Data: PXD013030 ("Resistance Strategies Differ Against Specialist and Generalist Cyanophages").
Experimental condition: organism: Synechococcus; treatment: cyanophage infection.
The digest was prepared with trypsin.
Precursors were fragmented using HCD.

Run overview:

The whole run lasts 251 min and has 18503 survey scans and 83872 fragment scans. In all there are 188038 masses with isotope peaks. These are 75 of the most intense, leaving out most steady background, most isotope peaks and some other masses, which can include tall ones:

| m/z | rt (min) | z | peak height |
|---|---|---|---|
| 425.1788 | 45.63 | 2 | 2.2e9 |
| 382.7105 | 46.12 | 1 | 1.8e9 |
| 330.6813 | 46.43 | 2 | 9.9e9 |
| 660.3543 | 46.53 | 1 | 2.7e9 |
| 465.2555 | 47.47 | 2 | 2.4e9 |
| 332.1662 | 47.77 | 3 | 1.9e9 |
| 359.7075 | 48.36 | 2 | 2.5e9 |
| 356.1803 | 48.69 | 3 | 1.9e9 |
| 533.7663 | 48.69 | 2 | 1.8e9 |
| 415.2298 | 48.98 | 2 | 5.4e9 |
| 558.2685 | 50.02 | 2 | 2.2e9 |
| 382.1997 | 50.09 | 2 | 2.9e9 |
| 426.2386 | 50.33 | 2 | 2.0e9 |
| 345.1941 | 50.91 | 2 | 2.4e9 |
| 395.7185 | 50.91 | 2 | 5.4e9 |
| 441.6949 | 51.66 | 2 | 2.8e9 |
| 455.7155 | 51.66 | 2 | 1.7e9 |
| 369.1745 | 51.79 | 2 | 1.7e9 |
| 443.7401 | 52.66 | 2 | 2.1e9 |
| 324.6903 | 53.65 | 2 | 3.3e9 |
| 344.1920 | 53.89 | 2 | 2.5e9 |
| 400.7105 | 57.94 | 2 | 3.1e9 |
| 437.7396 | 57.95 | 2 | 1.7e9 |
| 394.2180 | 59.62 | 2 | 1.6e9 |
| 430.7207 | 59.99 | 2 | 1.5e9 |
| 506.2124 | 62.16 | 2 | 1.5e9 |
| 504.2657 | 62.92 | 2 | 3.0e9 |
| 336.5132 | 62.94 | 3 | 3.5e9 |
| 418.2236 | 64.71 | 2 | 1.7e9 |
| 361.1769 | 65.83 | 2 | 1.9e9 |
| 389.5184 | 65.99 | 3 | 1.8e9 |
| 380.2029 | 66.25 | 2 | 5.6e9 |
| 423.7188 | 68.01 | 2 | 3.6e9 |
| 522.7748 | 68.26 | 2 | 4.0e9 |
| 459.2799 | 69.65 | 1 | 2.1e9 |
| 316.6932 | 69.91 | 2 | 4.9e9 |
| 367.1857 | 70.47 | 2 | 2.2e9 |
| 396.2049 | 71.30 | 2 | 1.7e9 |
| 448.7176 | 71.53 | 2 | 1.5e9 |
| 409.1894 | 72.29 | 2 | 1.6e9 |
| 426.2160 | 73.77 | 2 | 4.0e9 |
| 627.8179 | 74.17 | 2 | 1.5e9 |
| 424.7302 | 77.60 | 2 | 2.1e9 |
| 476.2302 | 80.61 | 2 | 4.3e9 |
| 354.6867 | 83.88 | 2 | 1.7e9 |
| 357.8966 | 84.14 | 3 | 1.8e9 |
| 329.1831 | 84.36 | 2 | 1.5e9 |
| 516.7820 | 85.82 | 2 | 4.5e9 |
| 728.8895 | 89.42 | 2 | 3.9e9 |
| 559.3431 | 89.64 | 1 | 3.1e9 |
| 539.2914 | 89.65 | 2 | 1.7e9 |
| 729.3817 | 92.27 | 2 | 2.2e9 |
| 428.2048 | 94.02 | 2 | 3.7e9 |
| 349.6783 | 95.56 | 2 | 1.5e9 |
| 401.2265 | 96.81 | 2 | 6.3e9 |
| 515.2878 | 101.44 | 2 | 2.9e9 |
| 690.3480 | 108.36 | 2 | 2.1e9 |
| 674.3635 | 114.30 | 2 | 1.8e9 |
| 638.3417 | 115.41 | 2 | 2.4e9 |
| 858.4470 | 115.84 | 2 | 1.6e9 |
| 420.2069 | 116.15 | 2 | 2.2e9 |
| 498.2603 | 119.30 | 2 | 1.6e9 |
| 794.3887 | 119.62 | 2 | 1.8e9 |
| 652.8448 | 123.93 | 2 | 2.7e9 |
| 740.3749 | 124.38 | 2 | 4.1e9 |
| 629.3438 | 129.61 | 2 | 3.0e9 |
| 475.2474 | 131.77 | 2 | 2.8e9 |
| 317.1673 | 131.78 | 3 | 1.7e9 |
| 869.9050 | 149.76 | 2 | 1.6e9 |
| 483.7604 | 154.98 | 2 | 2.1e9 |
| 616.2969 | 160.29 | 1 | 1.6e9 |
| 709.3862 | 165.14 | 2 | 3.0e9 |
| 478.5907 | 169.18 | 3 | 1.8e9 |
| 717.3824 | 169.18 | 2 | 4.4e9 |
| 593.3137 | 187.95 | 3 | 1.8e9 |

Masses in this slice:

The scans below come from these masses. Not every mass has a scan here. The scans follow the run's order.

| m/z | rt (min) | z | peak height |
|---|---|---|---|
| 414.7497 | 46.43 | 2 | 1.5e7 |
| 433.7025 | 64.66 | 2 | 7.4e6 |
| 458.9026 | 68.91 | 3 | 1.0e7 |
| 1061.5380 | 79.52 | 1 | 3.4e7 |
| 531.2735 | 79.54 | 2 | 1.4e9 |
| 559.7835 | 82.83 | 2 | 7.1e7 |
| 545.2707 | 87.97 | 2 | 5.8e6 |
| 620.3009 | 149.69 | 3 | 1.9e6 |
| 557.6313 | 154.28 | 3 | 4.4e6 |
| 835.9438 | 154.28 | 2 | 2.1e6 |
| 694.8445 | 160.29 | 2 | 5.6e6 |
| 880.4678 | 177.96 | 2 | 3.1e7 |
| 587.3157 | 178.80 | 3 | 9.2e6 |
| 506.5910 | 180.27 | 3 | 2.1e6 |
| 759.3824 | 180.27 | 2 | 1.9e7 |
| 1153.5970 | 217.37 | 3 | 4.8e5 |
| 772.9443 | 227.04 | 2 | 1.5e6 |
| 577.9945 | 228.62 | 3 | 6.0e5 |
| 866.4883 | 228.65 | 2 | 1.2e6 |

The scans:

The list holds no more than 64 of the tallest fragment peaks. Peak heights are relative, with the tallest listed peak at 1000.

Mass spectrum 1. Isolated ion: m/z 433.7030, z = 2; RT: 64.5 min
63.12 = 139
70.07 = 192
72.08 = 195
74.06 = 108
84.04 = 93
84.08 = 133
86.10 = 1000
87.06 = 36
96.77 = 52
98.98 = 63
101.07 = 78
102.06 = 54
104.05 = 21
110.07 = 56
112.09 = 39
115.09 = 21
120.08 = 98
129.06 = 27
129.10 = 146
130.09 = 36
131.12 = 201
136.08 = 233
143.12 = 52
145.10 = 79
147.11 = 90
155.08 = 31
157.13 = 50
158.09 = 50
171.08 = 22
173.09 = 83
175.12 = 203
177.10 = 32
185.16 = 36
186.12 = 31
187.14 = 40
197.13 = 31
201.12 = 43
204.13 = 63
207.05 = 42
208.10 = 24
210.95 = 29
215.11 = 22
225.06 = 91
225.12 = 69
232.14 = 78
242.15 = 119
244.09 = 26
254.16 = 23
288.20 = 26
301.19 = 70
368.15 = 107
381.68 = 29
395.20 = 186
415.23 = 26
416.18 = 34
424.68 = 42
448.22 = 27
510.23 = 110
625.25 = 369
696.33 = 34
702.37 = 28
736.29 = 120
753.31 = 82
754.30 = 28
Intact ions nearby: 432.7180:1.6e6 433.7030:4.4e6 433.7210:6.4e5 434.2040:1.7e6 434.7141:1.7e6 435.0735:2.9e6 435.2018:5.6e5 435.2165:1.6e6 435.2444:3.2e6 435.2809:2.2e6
Best match: LQDDYGR, 0.99
Peak annotations: Imm-Q-NH3 = 84.04; Imm-L/I = 86.10; Imm-Q = 101.07; Imm-R-NH3 = 112.09; Imm-Y = 136.08; y1-NH3 = 158.09; y1 = 175.12; y2-NH3 = 215.11; b2-NH3 = 225.12; y2 = 232.14; b2 = 242.15; int(QD) = 244.09; y6-H2O++ = 368.15; y3 = 395.20; y4 = 510.23; y5 = 625.25; y6-NH3 = 736.29; y6 = 753.31

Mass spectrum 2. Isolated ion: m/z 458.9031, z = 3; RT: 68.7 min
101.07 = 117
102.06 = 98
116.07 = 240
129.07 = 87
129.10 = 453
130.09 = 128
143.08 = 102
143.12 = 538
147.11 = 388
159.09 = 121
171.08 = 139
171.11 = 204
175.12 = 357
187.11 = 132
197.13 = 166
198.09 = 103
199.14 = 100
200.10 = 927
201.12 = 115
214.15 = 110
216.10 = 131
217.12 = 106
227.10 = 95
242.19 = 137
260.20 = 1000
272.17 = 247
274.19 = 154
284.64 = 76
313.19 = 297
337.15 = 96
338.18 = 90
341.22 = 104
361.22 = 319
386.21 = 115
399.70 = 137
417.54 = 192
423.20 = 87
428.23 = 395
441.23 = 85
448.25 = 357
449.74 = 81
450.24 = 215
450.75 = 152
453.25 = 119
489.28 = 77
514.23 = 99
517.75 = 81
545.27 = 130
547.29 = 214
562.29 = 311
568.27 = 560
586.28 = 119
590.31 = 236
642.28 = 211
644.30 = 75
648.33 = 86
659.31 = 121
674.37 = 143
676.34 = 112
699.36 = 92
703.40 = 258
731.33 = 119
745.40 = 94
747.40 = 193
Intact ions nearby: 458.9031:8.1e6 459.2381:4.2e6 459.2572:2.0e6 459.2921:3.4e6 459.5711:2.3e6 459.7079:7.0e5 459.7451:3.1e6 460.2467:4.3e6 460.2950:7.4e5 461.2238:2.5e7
Best match: (+57.02)-EGKVDLNNSSVR, 0.45; else EGK(+57.02)VDLNNSSVR, 0.20
Peak annotations under the best match: Imm-E = 102.06; y1 = 175.12; a2 = 216.10; y2 = 274.19; b5-H2O++ = 284.64; y3 = 361.22; y4 = 448.25; b4-H2O = 453.25; y5-NH3 = 545.27; y5 = 562.29; b5-H2O = 568.27; b5 = 586.28; y6-NH3 = 659.31; y6 = 676.34; b6 = 699.36

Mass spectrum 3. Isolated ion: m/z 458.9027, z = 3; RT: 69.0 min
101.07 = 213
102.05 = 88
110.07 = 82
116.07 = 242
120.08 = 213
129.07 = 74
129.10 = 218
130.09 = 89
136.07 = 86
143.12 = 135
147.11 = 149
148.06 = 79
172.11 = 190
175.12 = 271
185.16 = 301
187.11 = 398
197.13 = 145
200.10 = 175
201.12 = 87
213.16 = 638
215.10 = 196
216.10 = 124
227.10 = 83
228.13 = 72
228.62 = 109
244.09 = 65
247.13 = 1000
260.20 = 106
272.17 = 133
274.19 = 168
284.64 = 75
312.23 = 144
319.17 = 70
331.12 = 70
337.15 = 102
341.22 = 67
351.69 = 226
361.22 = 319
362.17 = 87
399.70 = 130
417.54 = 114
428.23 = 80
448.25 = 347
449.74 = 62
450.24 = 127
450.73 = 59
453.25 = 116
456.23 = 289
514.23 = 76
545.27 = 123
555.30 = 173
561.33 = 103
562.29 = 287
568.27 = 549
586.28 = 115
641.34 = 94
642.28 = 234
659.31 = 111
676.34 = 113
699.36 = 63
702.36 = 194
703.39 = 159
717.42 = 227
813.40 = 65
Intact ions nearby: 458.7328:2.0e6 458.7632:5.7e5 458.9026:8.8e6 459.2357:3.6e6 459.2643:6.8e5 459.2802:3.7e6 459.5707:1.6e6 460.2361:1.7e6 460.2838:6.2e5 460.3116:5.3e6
Best match: (+57.02)-EGKVDLNNSSVR, 0.60; else EGK(+57.02)VDLNNSSVR, 0.05; else E(+57.02)GKVDLNNSSVR, 0.05
Peak annotations under the best match: Imm-E = 102.05; y3-H2O++ = 172.11; y1 = 175.12; a2 = 216.10; b2 = 244.09; y2 = 274.19; b5-H2O++ = 284.64; y3 = 361.22; y4 = 448.25; y5-NH3 = 545.27; y5 = 562.29; b5-H2O = 568.27; b5 = 586.28; y6-NH3 = 659.31; y6 = 676.34; b6 = 699.36; b7 = 813.40

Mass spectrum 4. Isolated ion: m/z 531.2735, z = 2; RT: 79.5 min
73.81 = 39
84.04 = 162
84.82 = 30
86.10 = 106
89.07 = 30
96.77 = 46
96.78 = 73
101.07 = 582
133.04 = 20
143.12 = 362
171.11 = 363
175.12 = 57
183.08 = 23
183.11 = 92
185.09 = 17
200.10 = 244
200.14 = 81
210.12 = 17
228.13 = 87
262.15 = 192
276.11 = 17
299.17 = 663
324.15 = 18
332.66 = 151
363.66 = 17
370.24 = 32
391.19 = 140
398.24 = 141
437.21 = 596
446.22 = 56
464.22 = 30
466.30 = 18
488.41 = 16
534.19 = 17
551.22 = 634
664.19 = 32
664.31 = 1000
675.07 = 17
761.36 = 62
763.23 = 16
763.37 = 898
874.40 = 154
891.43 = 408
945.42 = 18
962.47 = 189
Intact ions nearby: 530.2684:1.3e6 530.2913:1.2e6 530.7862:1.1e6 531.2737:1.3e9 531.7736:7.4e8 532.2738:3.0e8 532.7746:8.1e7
Best match: VAQVLC(+57.02)ESR, 0.99
Peak annotations: Imm-E-H2O = 84.04; Imm-L/I = 86.10; Imm-Q = 101.07; Imm-C(cam) = 133.04; a2 = 143.12; b2 = 171.11; y1 = 175.12; int(AQ) = 200.10; int(QV-CO) = 200.14; int(QV) = 228.13; y2 = 262.15; y4++ = 276.11; b3 = 299.17; y5++ = 332.66; a4 = 370.24; y3 = 391.19; b4 = 398.24; y7-H2O++ = 437.21; y7++ = 446.22; y4 = 551.22; y5 = 664.31; y6 = 763.37; y7-NH3 = 874.40; y7 = 891.43; y8 = 962.47

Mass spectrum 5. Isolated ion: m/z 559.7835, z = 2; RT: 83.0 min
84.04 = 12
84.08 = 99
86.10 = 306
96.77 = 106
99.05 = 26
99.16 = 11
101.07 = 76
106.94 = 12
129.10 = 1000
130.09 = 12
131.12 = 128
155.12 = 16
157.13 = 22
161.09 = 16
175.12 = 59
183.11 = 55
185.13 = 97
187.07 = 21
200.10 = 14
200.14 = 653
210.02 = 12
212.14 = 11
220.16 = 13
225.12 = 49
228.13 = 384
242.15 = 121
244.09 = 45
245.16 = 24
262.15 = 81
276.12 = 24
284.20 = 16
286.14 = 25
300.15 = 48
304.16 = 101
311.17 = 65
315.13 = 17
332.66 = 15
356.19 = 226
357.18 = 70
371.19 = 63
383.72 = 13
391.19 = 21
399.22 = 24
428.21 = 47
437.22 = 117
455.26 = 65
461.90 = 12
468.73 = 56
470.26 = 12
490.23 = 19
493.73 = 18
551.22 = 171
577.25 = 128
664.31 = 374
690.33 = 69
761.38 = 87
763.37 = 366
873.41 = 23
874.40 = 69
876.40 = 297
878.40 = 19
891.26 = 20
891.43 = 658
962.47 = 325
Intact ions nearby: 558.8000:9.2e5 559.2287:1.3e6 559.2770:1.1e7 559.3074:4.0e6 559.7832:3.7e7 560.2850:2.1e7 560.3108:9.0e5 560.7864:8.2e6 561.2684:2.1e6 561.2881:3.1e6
Against scan 4, this peptide measures about 57.02 Da heavier. Recurring here: that scan's y3, y4, y4++, y5, y5++, y6, y7 and y8. Moved by the same mass: scan 4's b2 to 228.13, b3 to 356.19, b4 to 455.26.
Best match: (+57.02)-VAQVLC(+57.02)ESR, 0.75
Peak annotations: Imm-E-H2O = 84.04; Imm-L/I = 86.10; Imm-Q = 101.07; a1 = 129.10; y1 = 175.12; int(AQ) = 200.10; a2 = 200.14; b2 = 228.13; y2 = 262.15; y4++ = 276.12; y5++ = 332.66; b3 = 356.19; y3 = 391.19; y7-H2O++ = 437.22; b4 = 455.26; y4 = 551.22; y5 = 664.31; y6 = 763.37; y7-H2O = 873.41; y7-NH3 = 874.40; y7 = 891.43; y8 = 962.47

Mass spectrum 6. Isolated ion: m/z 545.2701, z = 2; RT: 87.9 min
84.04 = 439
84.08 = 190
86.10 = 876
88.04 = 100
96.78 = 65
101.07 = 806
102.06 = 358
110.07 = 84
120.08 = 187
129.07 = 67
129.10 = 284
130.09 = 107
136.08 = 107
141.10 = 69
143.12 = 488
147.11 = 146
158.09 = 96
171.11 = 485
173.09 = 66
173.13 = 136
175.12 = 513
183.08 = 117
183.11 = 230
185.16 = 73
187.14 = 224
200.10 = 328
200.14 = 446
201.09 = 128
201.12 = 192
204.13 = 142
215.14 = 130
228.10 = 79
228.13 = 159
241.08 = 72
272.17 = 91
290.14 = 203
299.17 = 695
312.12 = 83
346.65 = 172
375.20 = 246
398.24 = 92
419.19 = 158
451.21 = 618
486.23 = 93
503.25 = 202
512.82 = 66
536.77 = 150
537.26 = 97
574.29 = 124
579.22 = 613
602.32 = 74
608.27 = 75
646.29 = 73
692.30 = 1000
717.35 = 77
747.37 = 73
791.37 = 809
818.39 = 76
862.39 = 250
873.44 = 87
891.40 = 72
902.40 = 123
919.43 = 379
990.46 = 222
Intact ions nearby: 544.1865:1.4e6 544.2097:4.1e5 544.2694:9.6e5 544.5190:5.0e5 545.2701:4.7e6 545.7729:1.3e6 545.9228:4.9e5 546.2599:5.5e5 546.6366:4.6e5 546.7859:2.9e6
Relative to scan 4, the neutral mass is about 27.99 Da heavier. Recurring here: scan 4's b2, b3, b4 and y1. Moved by the same mass, divided by the ion's charge: scan 4's y2 to 290.14, y3 to 419.19, y4 to 579.22, y5 to 692.30, y5++ to 346.65.
Best match: VAQVLC(+57.02)ES(+27.99)R, 0.90
Peak annotations: Imm-E-H2O = 84.04; Imm-L/I = 86.10; Imm-Q = 101.07; Imm-E = 102.06; a2 = 143.12; y1-NH3 = 158.09; b2 = 171.11; y1 = 175.12; int(AQ) = 200.10; int(QV-CO) = 200.14; int(QV) = 228.13; y2 = 290.14; b3 = 299.17; y5++ = 346.65; b4 = 398.24; y3 = 419.19; y7-H2O++ = 451.21; y4 = 579.22; y5 = 692.30; y6 = 791.37; y7-NH3 = 902.40; y7 = 919.43; y8 = 990.46

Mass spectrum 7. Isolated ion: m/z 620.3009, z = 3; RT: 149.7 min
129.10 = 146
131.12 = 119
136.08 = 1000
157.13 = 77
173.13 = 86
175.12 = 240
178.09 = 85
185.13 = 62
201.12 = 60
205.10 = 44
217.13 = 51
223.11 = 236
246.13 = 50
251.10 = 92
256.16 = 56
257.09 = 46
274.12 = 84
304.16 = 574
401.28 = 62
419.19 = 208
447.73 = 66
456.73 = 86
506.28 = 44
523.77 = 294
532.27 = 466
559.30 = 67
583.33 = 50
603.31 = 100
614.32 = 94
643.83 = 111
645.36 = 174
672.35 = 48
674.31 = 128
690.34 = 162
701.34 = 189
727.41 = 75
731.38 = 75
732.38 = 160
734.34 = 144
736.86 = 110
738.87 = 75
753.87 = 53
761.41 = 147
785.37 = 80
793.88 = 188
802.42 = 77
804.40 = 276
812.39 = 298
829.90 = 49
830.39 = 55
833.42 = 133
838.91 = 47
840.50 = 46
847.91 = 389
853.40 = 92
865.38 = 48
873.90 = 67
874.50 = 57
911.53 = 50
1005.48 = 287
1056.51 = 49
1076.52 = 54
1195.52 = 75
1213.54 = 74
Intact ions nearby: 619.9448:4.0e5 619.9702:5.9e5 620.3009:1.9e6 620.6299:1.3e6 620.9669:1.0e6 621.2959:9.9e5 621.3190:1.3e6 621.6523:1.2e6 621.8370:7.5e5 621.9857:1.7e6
Best match: LC(+57.02)NANGMSHLSTGDLLR, 0.90
Peak annotations: y1 = 175.12; a2 = 246.13; b2 = 274.12; y3 = 401.28; y9++ = 506.28; y12++ = 643.83; y7 = 761.41; y8 = 874.50

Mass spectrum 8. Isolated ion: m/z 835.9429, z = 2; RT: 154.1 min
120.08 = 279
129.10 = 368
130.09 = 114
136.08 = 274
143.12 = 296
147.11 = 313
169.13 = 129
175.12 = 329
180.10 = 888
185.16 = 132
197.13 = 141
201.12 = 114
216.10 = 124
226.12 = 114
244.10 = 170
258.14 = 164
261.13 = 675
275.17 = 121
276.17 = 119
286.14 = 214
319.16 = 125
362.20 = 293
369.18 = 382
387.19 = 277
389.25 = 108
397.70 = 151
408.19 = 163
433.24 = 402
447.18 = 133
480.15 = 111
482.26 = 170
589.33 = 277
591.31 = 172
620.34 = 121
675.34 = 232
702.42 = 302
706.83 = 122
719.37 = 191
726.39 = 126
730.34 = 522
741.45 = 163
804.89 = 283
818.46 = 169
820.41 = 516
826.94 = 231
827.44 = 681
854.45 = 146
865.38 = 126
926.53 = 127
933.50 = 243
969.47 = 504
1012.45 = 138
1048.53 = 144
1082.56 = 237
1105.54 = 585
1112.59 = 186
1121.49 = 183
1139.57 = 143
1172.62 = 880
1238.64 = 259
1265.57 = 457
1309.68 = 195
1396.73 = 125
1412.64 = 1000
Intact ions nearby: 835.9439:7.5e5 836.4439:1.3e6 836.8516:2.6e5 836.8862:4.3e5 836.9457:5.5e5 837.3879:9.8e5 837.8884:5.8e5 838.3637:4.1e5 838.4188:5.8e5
Best match: NRDNLLQDIGVASQK, 0.98
Peak annotations: y1-H2O = 129.10; y1-NH3 = 130.09; y1 = 147.11; y2-NH3 = 258.14; y2 = 275.17; int(DIG) = 286.14; y3 = 362.20; y4 = 433.24; y6 = 589.33; y7 = 702.42; b6 = 726.39; precursor-H2O++ = 826.94; precursor-NH3++ = 827.44; b7 = 854.45; b8 = 969.47; b9 = 1082.56; b10 = 1139.57; b11 = 1238.64; b12 = 1309.68; b13 = 1396.73

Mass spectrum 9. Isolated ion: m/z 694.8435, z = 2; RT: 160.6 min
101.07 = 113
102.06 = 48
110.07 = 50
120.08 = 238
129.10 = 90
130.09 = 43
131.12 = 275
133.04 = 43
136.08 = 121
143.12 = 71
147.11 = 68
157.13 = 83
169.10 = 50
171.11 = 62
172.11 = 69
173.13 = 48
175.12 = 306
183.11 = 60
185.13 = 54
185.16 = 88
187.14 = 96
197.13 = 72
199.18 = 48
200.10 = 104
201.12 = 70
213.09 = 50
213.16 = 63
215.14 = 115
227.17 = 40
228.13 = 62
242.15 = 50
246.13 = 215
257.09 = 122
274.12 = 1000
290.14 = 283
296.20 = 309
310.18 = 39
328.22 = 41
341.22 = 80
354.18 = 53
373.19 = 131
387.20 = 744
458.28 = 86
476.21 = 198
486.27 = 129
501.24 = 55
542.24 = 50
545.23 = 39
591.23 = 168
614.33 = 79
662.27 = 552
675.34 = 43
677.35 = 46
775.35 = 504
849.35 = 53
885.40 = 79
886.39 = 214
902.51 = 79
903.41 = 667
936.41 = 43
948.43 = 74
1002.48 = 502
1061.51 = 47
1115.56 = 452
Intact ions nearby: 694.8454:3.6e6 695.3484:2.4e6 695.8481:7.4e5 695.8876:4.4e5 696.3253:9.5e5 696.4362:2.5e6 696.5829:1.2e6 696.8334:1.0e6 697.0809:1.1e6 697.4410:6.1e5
Best match: LC(+57.02)LVQIADADDR, 0.99
Peak annotations: Imm-Q = 101.07; Imm-C(cam) = 133.04; int(IA-CO) = 157.13; y1 = 175.12; int(IA) = 185.13; int(LV-CO) = 185.16; int(LV) = 213.16; int(VQ) = 228.13; int(QI) = 242.15; a2 = 246.13; b2 = 274.12; y2 = 290.14; int(LVQ) = 341.22; int(C(+57.02)LV) = 373.19; b3 = 387.20; a4 = 458.28; y4 = 476.21; b4 = 486.27; int(C(+57.02)LVQ) = 501.24; y5 = 591.23; b5 = 614.33; y6 = 662.27; y7 = 775.35; y8-H2O = 885.40; y8-NH3 = 886.39; y8 = 903.41; y9 = 1002.48; y10 = 1115.56

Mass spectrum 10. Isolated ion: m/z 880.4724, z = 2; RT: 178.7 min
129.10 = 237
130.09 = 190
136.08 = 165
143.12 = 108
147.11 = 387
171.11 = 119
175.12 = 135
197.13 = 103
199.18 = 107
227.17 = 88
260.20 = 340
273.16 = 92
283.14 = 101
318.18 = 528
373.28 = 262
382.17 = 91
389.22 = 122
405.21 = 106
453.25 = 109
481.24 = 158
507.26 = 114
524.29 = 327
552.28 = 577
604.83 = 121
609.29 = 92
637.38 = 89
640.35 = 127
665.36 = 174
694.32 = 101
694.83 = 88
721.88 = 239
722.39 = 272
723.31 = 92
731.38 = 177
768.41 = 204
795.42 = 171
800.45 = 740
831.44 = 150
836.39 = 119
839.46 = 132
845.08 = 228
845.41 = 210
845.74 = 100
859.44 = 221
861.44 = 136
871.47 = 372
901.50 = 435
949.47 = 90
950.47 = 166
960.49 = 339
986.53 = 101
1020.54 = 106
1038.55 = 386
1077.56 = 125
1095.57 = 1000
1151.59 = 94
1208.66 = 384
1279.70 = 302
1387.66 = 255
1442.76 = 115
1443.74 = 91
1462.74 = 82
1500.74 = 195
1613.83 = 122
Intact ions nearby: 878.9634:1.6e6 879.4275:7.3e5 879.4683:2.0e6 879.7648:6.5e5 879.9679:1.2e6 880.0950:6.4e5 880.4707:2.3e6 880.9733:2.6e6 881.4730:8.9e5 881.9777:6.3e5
Best match: GLFYAIGHTPNTDLLK, 0.99
Peak annotations: y1-H2O = 129.10; y1-NH3 = 130.09; Imm-Y = 136.08; a2 = 143.12; y1 = 147.11; b2 = 171.11; int(LL-CO) = 199.18; int(LL) = 227.17; y2 = 260.20; b3 = 318.18; y3 = 373.28; int(FYA) = 382.17; int(YAIG) = 405.21; a4 = 453.25; b4 = 481.24; a5 = 524.29; b5 = 552.28; y11++ = 604.83; y12++ = 640.35; b6 = 665.36; y13++ = 721.88; b7 = 722.39; y14++ = 795.42; y7 = 800.45; a8 = 831.44; b8 = 859.44; precursor-H2O++ = 871.47; y8 = 901.50; b9 = 960.49; y9-H2O = 1020.54; y9 = 1038.55; y10-H2O = 1077.56; y10 = 1095.57; y11 = 1208.66; y12 = 1279.70; b13 = 1387.66; y13 = 1442.76; b14 = 1500.74; b15 = 1613.83

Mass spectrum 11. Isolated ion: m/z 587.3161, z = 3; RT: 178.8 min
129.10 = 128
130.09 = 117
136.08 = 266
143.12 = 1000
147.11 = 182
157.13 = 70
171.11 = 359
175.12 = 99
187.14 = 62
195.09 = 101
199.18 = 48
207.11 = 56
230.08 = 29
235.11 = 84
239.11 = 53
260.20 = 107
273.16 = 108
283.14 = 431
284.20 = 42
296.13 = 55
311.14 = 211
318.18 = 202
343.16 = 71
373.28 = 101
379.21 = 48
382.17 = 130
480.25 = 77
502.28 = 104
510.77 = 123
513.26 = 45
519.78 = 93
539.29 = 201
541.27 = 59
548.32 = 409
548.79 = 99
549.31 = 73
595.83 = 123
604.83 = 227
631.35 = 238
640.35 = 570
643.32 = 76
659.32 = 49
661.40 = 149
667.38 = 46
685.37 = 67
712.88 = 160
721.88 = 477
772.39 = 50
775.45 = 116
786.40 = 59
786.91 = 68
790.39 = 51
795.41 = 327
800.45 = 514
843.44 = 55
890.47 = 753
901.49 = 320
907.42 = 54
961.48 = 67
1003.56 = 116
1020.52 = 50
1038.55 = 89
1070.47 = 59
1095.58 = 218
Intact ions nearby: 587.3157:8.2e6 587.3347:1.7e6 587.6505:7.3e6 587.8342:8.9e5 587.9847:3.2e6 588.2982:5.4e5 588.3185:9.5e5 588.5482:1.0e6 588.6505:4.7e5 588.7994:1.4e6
Same neutral mass as scan 10, in a different charge state and at about the same time. Recurring here: scan 10's y7, y8, y9, y10, y11++, y12++, y13++ and y14++.
Best match: GLFYAIGHTPNTDLLK, 0.99
Peak annotations: y1-H2O = 129.10; y1-NH3 = 130.09; Imm-Y = 136.08; a2 = 143.12; y1 = 147.11; b2 = 171.11; y3++ = 187.14; int(GH) = 195.09; int(YA-CO) = 207.11; int(YA) = 235.11; int(HT) = 239.11; y2 = 260.20; int(FY-CO) = 283.14; int(GHT) = 296.13; int(FY) = 311.14; b3 = 318.18; y3 = 373.28; int(AIGH) = 379.21; int(FYA) = 382.17; y9-H2O++ = 510.77; y9++ = 519.78; y10-H2O++ = 539.29; y11-H2O++ = 595.83; y11++ = 604.83; y12-H2O++ = 631.35; y12++ = 640.35; y13-H2O++ = 712.88; y13++ = 721.88; y14++ = 795.41; y7 = 800.45; y15-NH3++ = 843.44; y8 = 901.49; y9 = 1038.55; y10 = 1095.58

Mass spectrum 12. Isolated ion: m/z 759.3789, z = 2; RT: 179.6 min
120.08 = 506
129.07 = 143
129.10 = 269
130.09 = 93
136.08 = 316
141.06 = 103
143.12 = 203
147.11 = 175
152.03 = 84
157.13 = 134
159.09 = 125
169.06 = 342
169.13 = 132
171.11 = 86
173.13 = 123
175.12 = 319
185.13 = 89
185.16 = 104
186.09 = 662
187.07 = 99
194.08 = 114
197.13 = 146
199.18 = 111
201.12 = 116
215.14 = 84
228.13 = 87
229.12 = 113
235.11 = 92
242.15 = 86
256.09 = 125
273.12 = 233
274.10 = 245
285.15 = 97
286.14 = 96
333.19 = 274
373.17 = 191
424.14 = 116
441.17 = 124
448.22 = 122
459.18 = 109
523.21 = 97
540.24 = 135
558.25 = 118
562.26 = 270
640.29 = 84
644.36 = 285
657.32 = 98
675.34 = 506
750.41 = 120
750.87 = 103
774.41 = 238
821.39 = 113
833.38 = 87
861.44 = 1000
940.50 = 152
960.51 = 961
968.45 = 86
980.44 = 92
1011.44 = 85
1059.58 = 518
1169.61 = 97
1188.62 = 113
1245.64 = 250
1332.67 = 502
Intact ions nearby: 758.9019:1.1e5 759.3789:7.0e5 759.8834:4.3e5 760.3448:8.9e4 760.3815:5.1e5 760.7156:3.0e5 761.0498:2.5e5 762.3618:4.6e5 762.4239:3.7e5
Best match: GQSGEVVSVLNDWK, 0.99
Peak annotations: y1-H2O = 129.10; y1-NH3 = 130.09; y1 = 147.11; Imm-W = 159.09; b2-NH3 = 169.06; b2 = 186.09; int(GE) = 187.07; int(EV-CO) = 201.12; int(LN) = 228.13; int(EV) = 229.12; b3-NH3 = 256.09; b3 = 273.12; int(SGE) = 274.10; int(GEV) = 286.14; y2 = 333.19; int(SGEV) = 373.17; b5-H2O = 441.17; y3 = 448.22; b5 = 459.18; b6-H2O = 540.24; b6 = 558.25; y4 = 562.26; b7-NH3 = 640.29; b7 = 657.32; y5 = 675.34; precursor-NH3++ = 750.87; y6 = 774.41; y7 = 861.44; y8 = 960.51; y9 = 1059.58; y10 = 1188.62; y11 = 1245.64; y12 = 1332.67

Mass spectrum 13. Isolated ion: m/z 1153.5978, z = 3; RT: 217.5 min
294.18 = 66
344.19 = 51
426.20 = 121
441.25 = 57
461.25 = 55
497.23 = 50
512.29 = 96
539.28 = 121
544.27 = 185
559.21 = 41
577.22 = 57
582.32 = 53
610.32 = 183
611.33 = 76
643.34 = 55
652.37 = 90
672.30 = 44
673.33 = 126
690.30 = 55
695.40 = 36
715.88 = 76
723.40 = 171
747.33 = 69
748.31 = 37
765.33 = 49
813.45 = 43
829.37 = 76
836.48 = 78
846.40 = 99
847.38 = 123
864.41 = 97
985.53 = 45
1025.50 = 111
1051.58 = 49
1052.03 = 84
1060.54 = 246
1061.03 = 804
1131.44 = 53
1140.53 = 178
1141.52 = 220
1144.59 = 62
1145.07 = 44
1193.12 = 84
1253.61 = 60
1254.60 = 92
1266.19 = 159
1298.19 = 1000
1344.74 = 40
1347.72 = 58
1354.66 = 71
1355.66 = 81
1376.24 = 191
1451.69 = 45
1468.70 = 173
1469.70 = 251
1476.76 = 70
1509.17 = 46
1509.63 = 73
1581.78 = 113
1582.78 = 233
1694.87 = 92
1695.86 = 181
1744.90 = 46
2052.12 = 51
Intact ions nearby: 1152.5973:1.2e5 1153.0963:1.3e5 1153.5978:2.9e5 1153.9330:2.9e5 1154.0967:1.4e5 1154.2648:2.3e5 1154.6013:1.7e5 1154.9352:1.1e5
Best match: ETYNSLGVPIGATVQAIQAM(+15.99)K(+57.02)EVTAGLVGPDAGK, 0.30; else ETYNSLGVPIGATVQAIQAM(+15.99)KE(+57.02)VTAGLVGPDAGK, 0.10
Peak annotations under the best match: int(QAIQ) = 441.25; y6 = 544.27; b5-H2O = 577.22; y7 = 643.34; b6-H2O = 690.30; b7-H2O = 747.33; b7-NH3 = 748.31; b7 = 765.33; y9 = 813.45; b8-H2O = 846.40; b8-NH3 = 847.38; b8 = 864.41; y11 = 985.53; y24++ = 1193.12; y26-CH4SO++ = 1266.19; y26++ = 1298.19; y27++ = 1347.72; y28++ = 1376.24; y17 = 1744.90

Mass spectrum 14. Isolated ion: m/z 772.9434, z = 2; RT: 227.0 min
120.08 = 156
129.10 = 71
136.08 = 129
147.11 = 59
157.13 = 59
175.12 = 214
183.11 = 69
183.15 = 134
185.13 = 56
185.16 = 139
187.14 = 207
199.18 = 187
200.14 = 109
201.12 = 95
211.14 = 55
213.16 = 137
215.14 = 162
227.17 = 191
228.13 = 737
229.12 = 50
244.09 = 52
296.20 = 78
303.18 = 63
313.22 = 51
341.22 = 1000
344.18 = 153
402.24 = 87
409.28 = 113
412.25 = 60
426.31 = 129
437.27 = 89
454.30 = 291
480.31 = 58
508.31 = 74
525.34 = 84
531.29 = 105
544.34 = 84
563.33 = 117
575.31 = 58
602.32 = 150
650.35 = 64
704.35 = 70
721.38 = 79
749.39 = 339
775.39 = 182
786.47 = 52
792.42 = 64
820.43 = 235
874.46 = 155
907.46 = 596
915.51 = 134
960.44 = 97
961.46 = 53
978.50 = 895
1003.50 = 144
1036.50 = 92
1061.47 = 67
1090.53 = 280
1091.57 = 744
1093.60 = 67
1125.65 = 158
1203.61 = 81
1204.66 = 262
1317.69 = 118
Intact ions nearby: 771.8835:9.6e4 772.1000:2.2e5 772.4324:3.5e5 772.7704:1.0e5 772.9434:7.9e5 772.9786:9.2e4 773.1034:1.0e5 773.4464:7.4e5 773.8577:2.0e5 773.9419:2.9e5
Best match: LNLLLASAFAEVQR, 0.99
Peak annotations: Imm-F = 120.08; int(LA-CO) = 157.13; y1 = 175.12; int(LA) = 185.13; int(LL-CO) = 199.18; a2 = 200.14; int(EV-CO) = 201.12; int(LL) = 227.17; b2 = 228.13; int(EV) = 229.12; y2 = 303.18; a3 = 313.22; b3 = 341.22; y3 = 402.24; a4 = 426.31; b4-NH3 = 437.27; b4 = 454.30; y5 = 602.32; y6 = 749.39; y7 = 820.43; y8 = 907.46; y9-NH3 = 961.46; y9 = 978.50; y10 = 1091.57; y11 = 1204.66
Likely interfering peptide: LVTYGIVAGDVTPIEEIGVIGAK, charge 3, m/z 772.10; its peaks: y1 = 147.11; b2 = 213.16; y6 = 544.34; y8 = 786.47; y9 = 915.51; y11 = 1125.65

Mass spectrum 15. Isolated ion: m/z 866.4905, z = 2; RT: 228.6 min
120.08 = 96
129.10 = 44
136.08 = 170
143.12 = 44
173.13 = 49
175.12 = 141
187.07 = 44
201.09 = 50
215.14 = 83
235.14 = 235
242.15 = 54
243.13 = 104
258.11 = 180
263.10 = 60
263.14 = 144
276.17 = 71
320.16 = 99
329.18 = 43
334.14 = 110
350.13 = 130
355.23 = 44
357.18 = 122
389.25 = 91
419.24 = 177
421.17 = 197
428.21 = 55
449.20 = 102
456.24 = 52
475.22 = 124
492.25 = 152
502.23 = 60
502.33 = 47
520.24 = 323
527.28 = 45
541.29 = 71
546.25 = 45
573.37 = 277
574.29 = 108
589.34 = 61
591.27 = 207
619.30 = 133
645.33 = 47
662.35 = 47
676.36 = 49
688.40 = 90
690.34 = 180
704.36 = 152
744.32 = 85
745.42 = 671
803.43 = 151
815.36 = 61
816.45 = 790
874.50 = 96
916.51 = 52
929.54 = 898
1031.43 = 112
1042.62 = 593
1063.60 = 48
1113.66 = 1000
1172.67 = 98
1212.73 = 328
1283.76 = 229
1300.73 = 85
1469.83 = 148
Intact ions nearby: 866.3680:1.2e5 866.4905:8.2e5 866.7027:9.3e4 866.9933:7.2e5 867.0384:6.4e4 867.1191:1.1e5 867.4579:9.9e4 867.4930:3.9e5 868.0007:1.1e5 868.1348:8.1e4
Best match: VYGEAVAILAGDALLTR, 0.90
Peak annotations: Imm-Y = 136.08; y1 = 175.12; int(GE) = 187.07; int(EA) = 201.09; int(LT) = 215.14; a2 = 235.14; int(AVA) = 242.15; int(GEA) = 258.11; b2 = 263.14; y2 = 276.17; b3 = 320.16; int(YGE) = 350.13; int(AVAI) = 355.23; int(GEAV) = 357.18; y3 = 389.25; b4 = 449.20; a5 = 492.25; b5-H2O = 502.23; y4 = 502.33; b5 = 520.24; y5 = 573.37; b6 = 619.30; a7 = 662.35; y6 = 688.40; b7 = 690.34; y7 = 745.42; b8 = 803.43; y8 = 816.45; b9 = 916.51; y9 = 929.54; y10 = 1042.62; y11 = 1113.66; y12 = 1212.73; y13 = 1283.76; y15 = 1469.83
Likely interfering peptide: FDAVQQGLTALGIPFR, charge 2, m/z 866.97; its peaks: b2 = 263.10; b3 = 334.14; y3 = 419.24; y5 = 589.34; y8 = 874.50; y11 = 1172.67; y12 = 1300.73

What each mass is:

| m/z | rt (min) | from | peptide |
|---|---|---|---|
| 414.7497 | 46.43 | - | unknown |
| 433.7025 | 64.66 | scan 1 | LQDDYGR |
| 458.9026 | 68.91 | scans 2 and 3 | (+57.02)-EGKVDLNNSSVR (uncertain) |
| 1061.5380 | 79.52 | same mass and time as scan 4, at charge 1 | VAQVLC(+57.02)ESR |
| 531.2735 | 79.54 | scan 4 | VAQVLC(+57.02)ESR |
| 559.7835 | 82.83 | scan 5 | (+57.02)-VAQVLC(+57.02)ESR (uncertain) |
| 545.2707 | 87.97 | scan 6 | VAQVLC(+57.02)ES(+27.99)R |
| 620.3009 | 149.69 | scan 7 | LC(+57.02)NANGMSHLSTGDLLR |
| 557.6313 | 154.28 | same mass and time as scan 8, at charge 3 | NRDNLLQDIGVASQK |
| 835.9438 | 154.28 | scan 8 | NRDNLLQDIGVASQK |
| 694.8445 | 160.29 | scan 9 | LC(+57.02)LVQIADADDR |
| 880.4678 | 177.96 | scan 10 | GLFYAIGHTPNTDLLK |
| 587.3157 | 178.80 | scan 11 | GLFYAIGHTPNTDLLK |
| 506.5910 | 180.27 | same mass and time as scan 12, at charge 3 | GQSGEVVSVLNDWK |
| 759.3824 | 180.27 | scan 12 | GQSGEVVSVLNDWK |
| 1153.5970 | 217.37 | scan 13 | ETYNSLGVPIGATVQAIQAM(+15.99)K(+57.02)EVTAGLVGPDAGK (only a guess) |
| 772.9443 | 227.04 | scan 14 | LNLLLASAFAEVQR |
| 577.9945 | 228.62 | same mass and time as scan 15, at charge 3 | VYGEAVAILAGDALLTR |
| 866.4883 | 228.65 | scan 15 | VYGEAVAILAGDALLTR |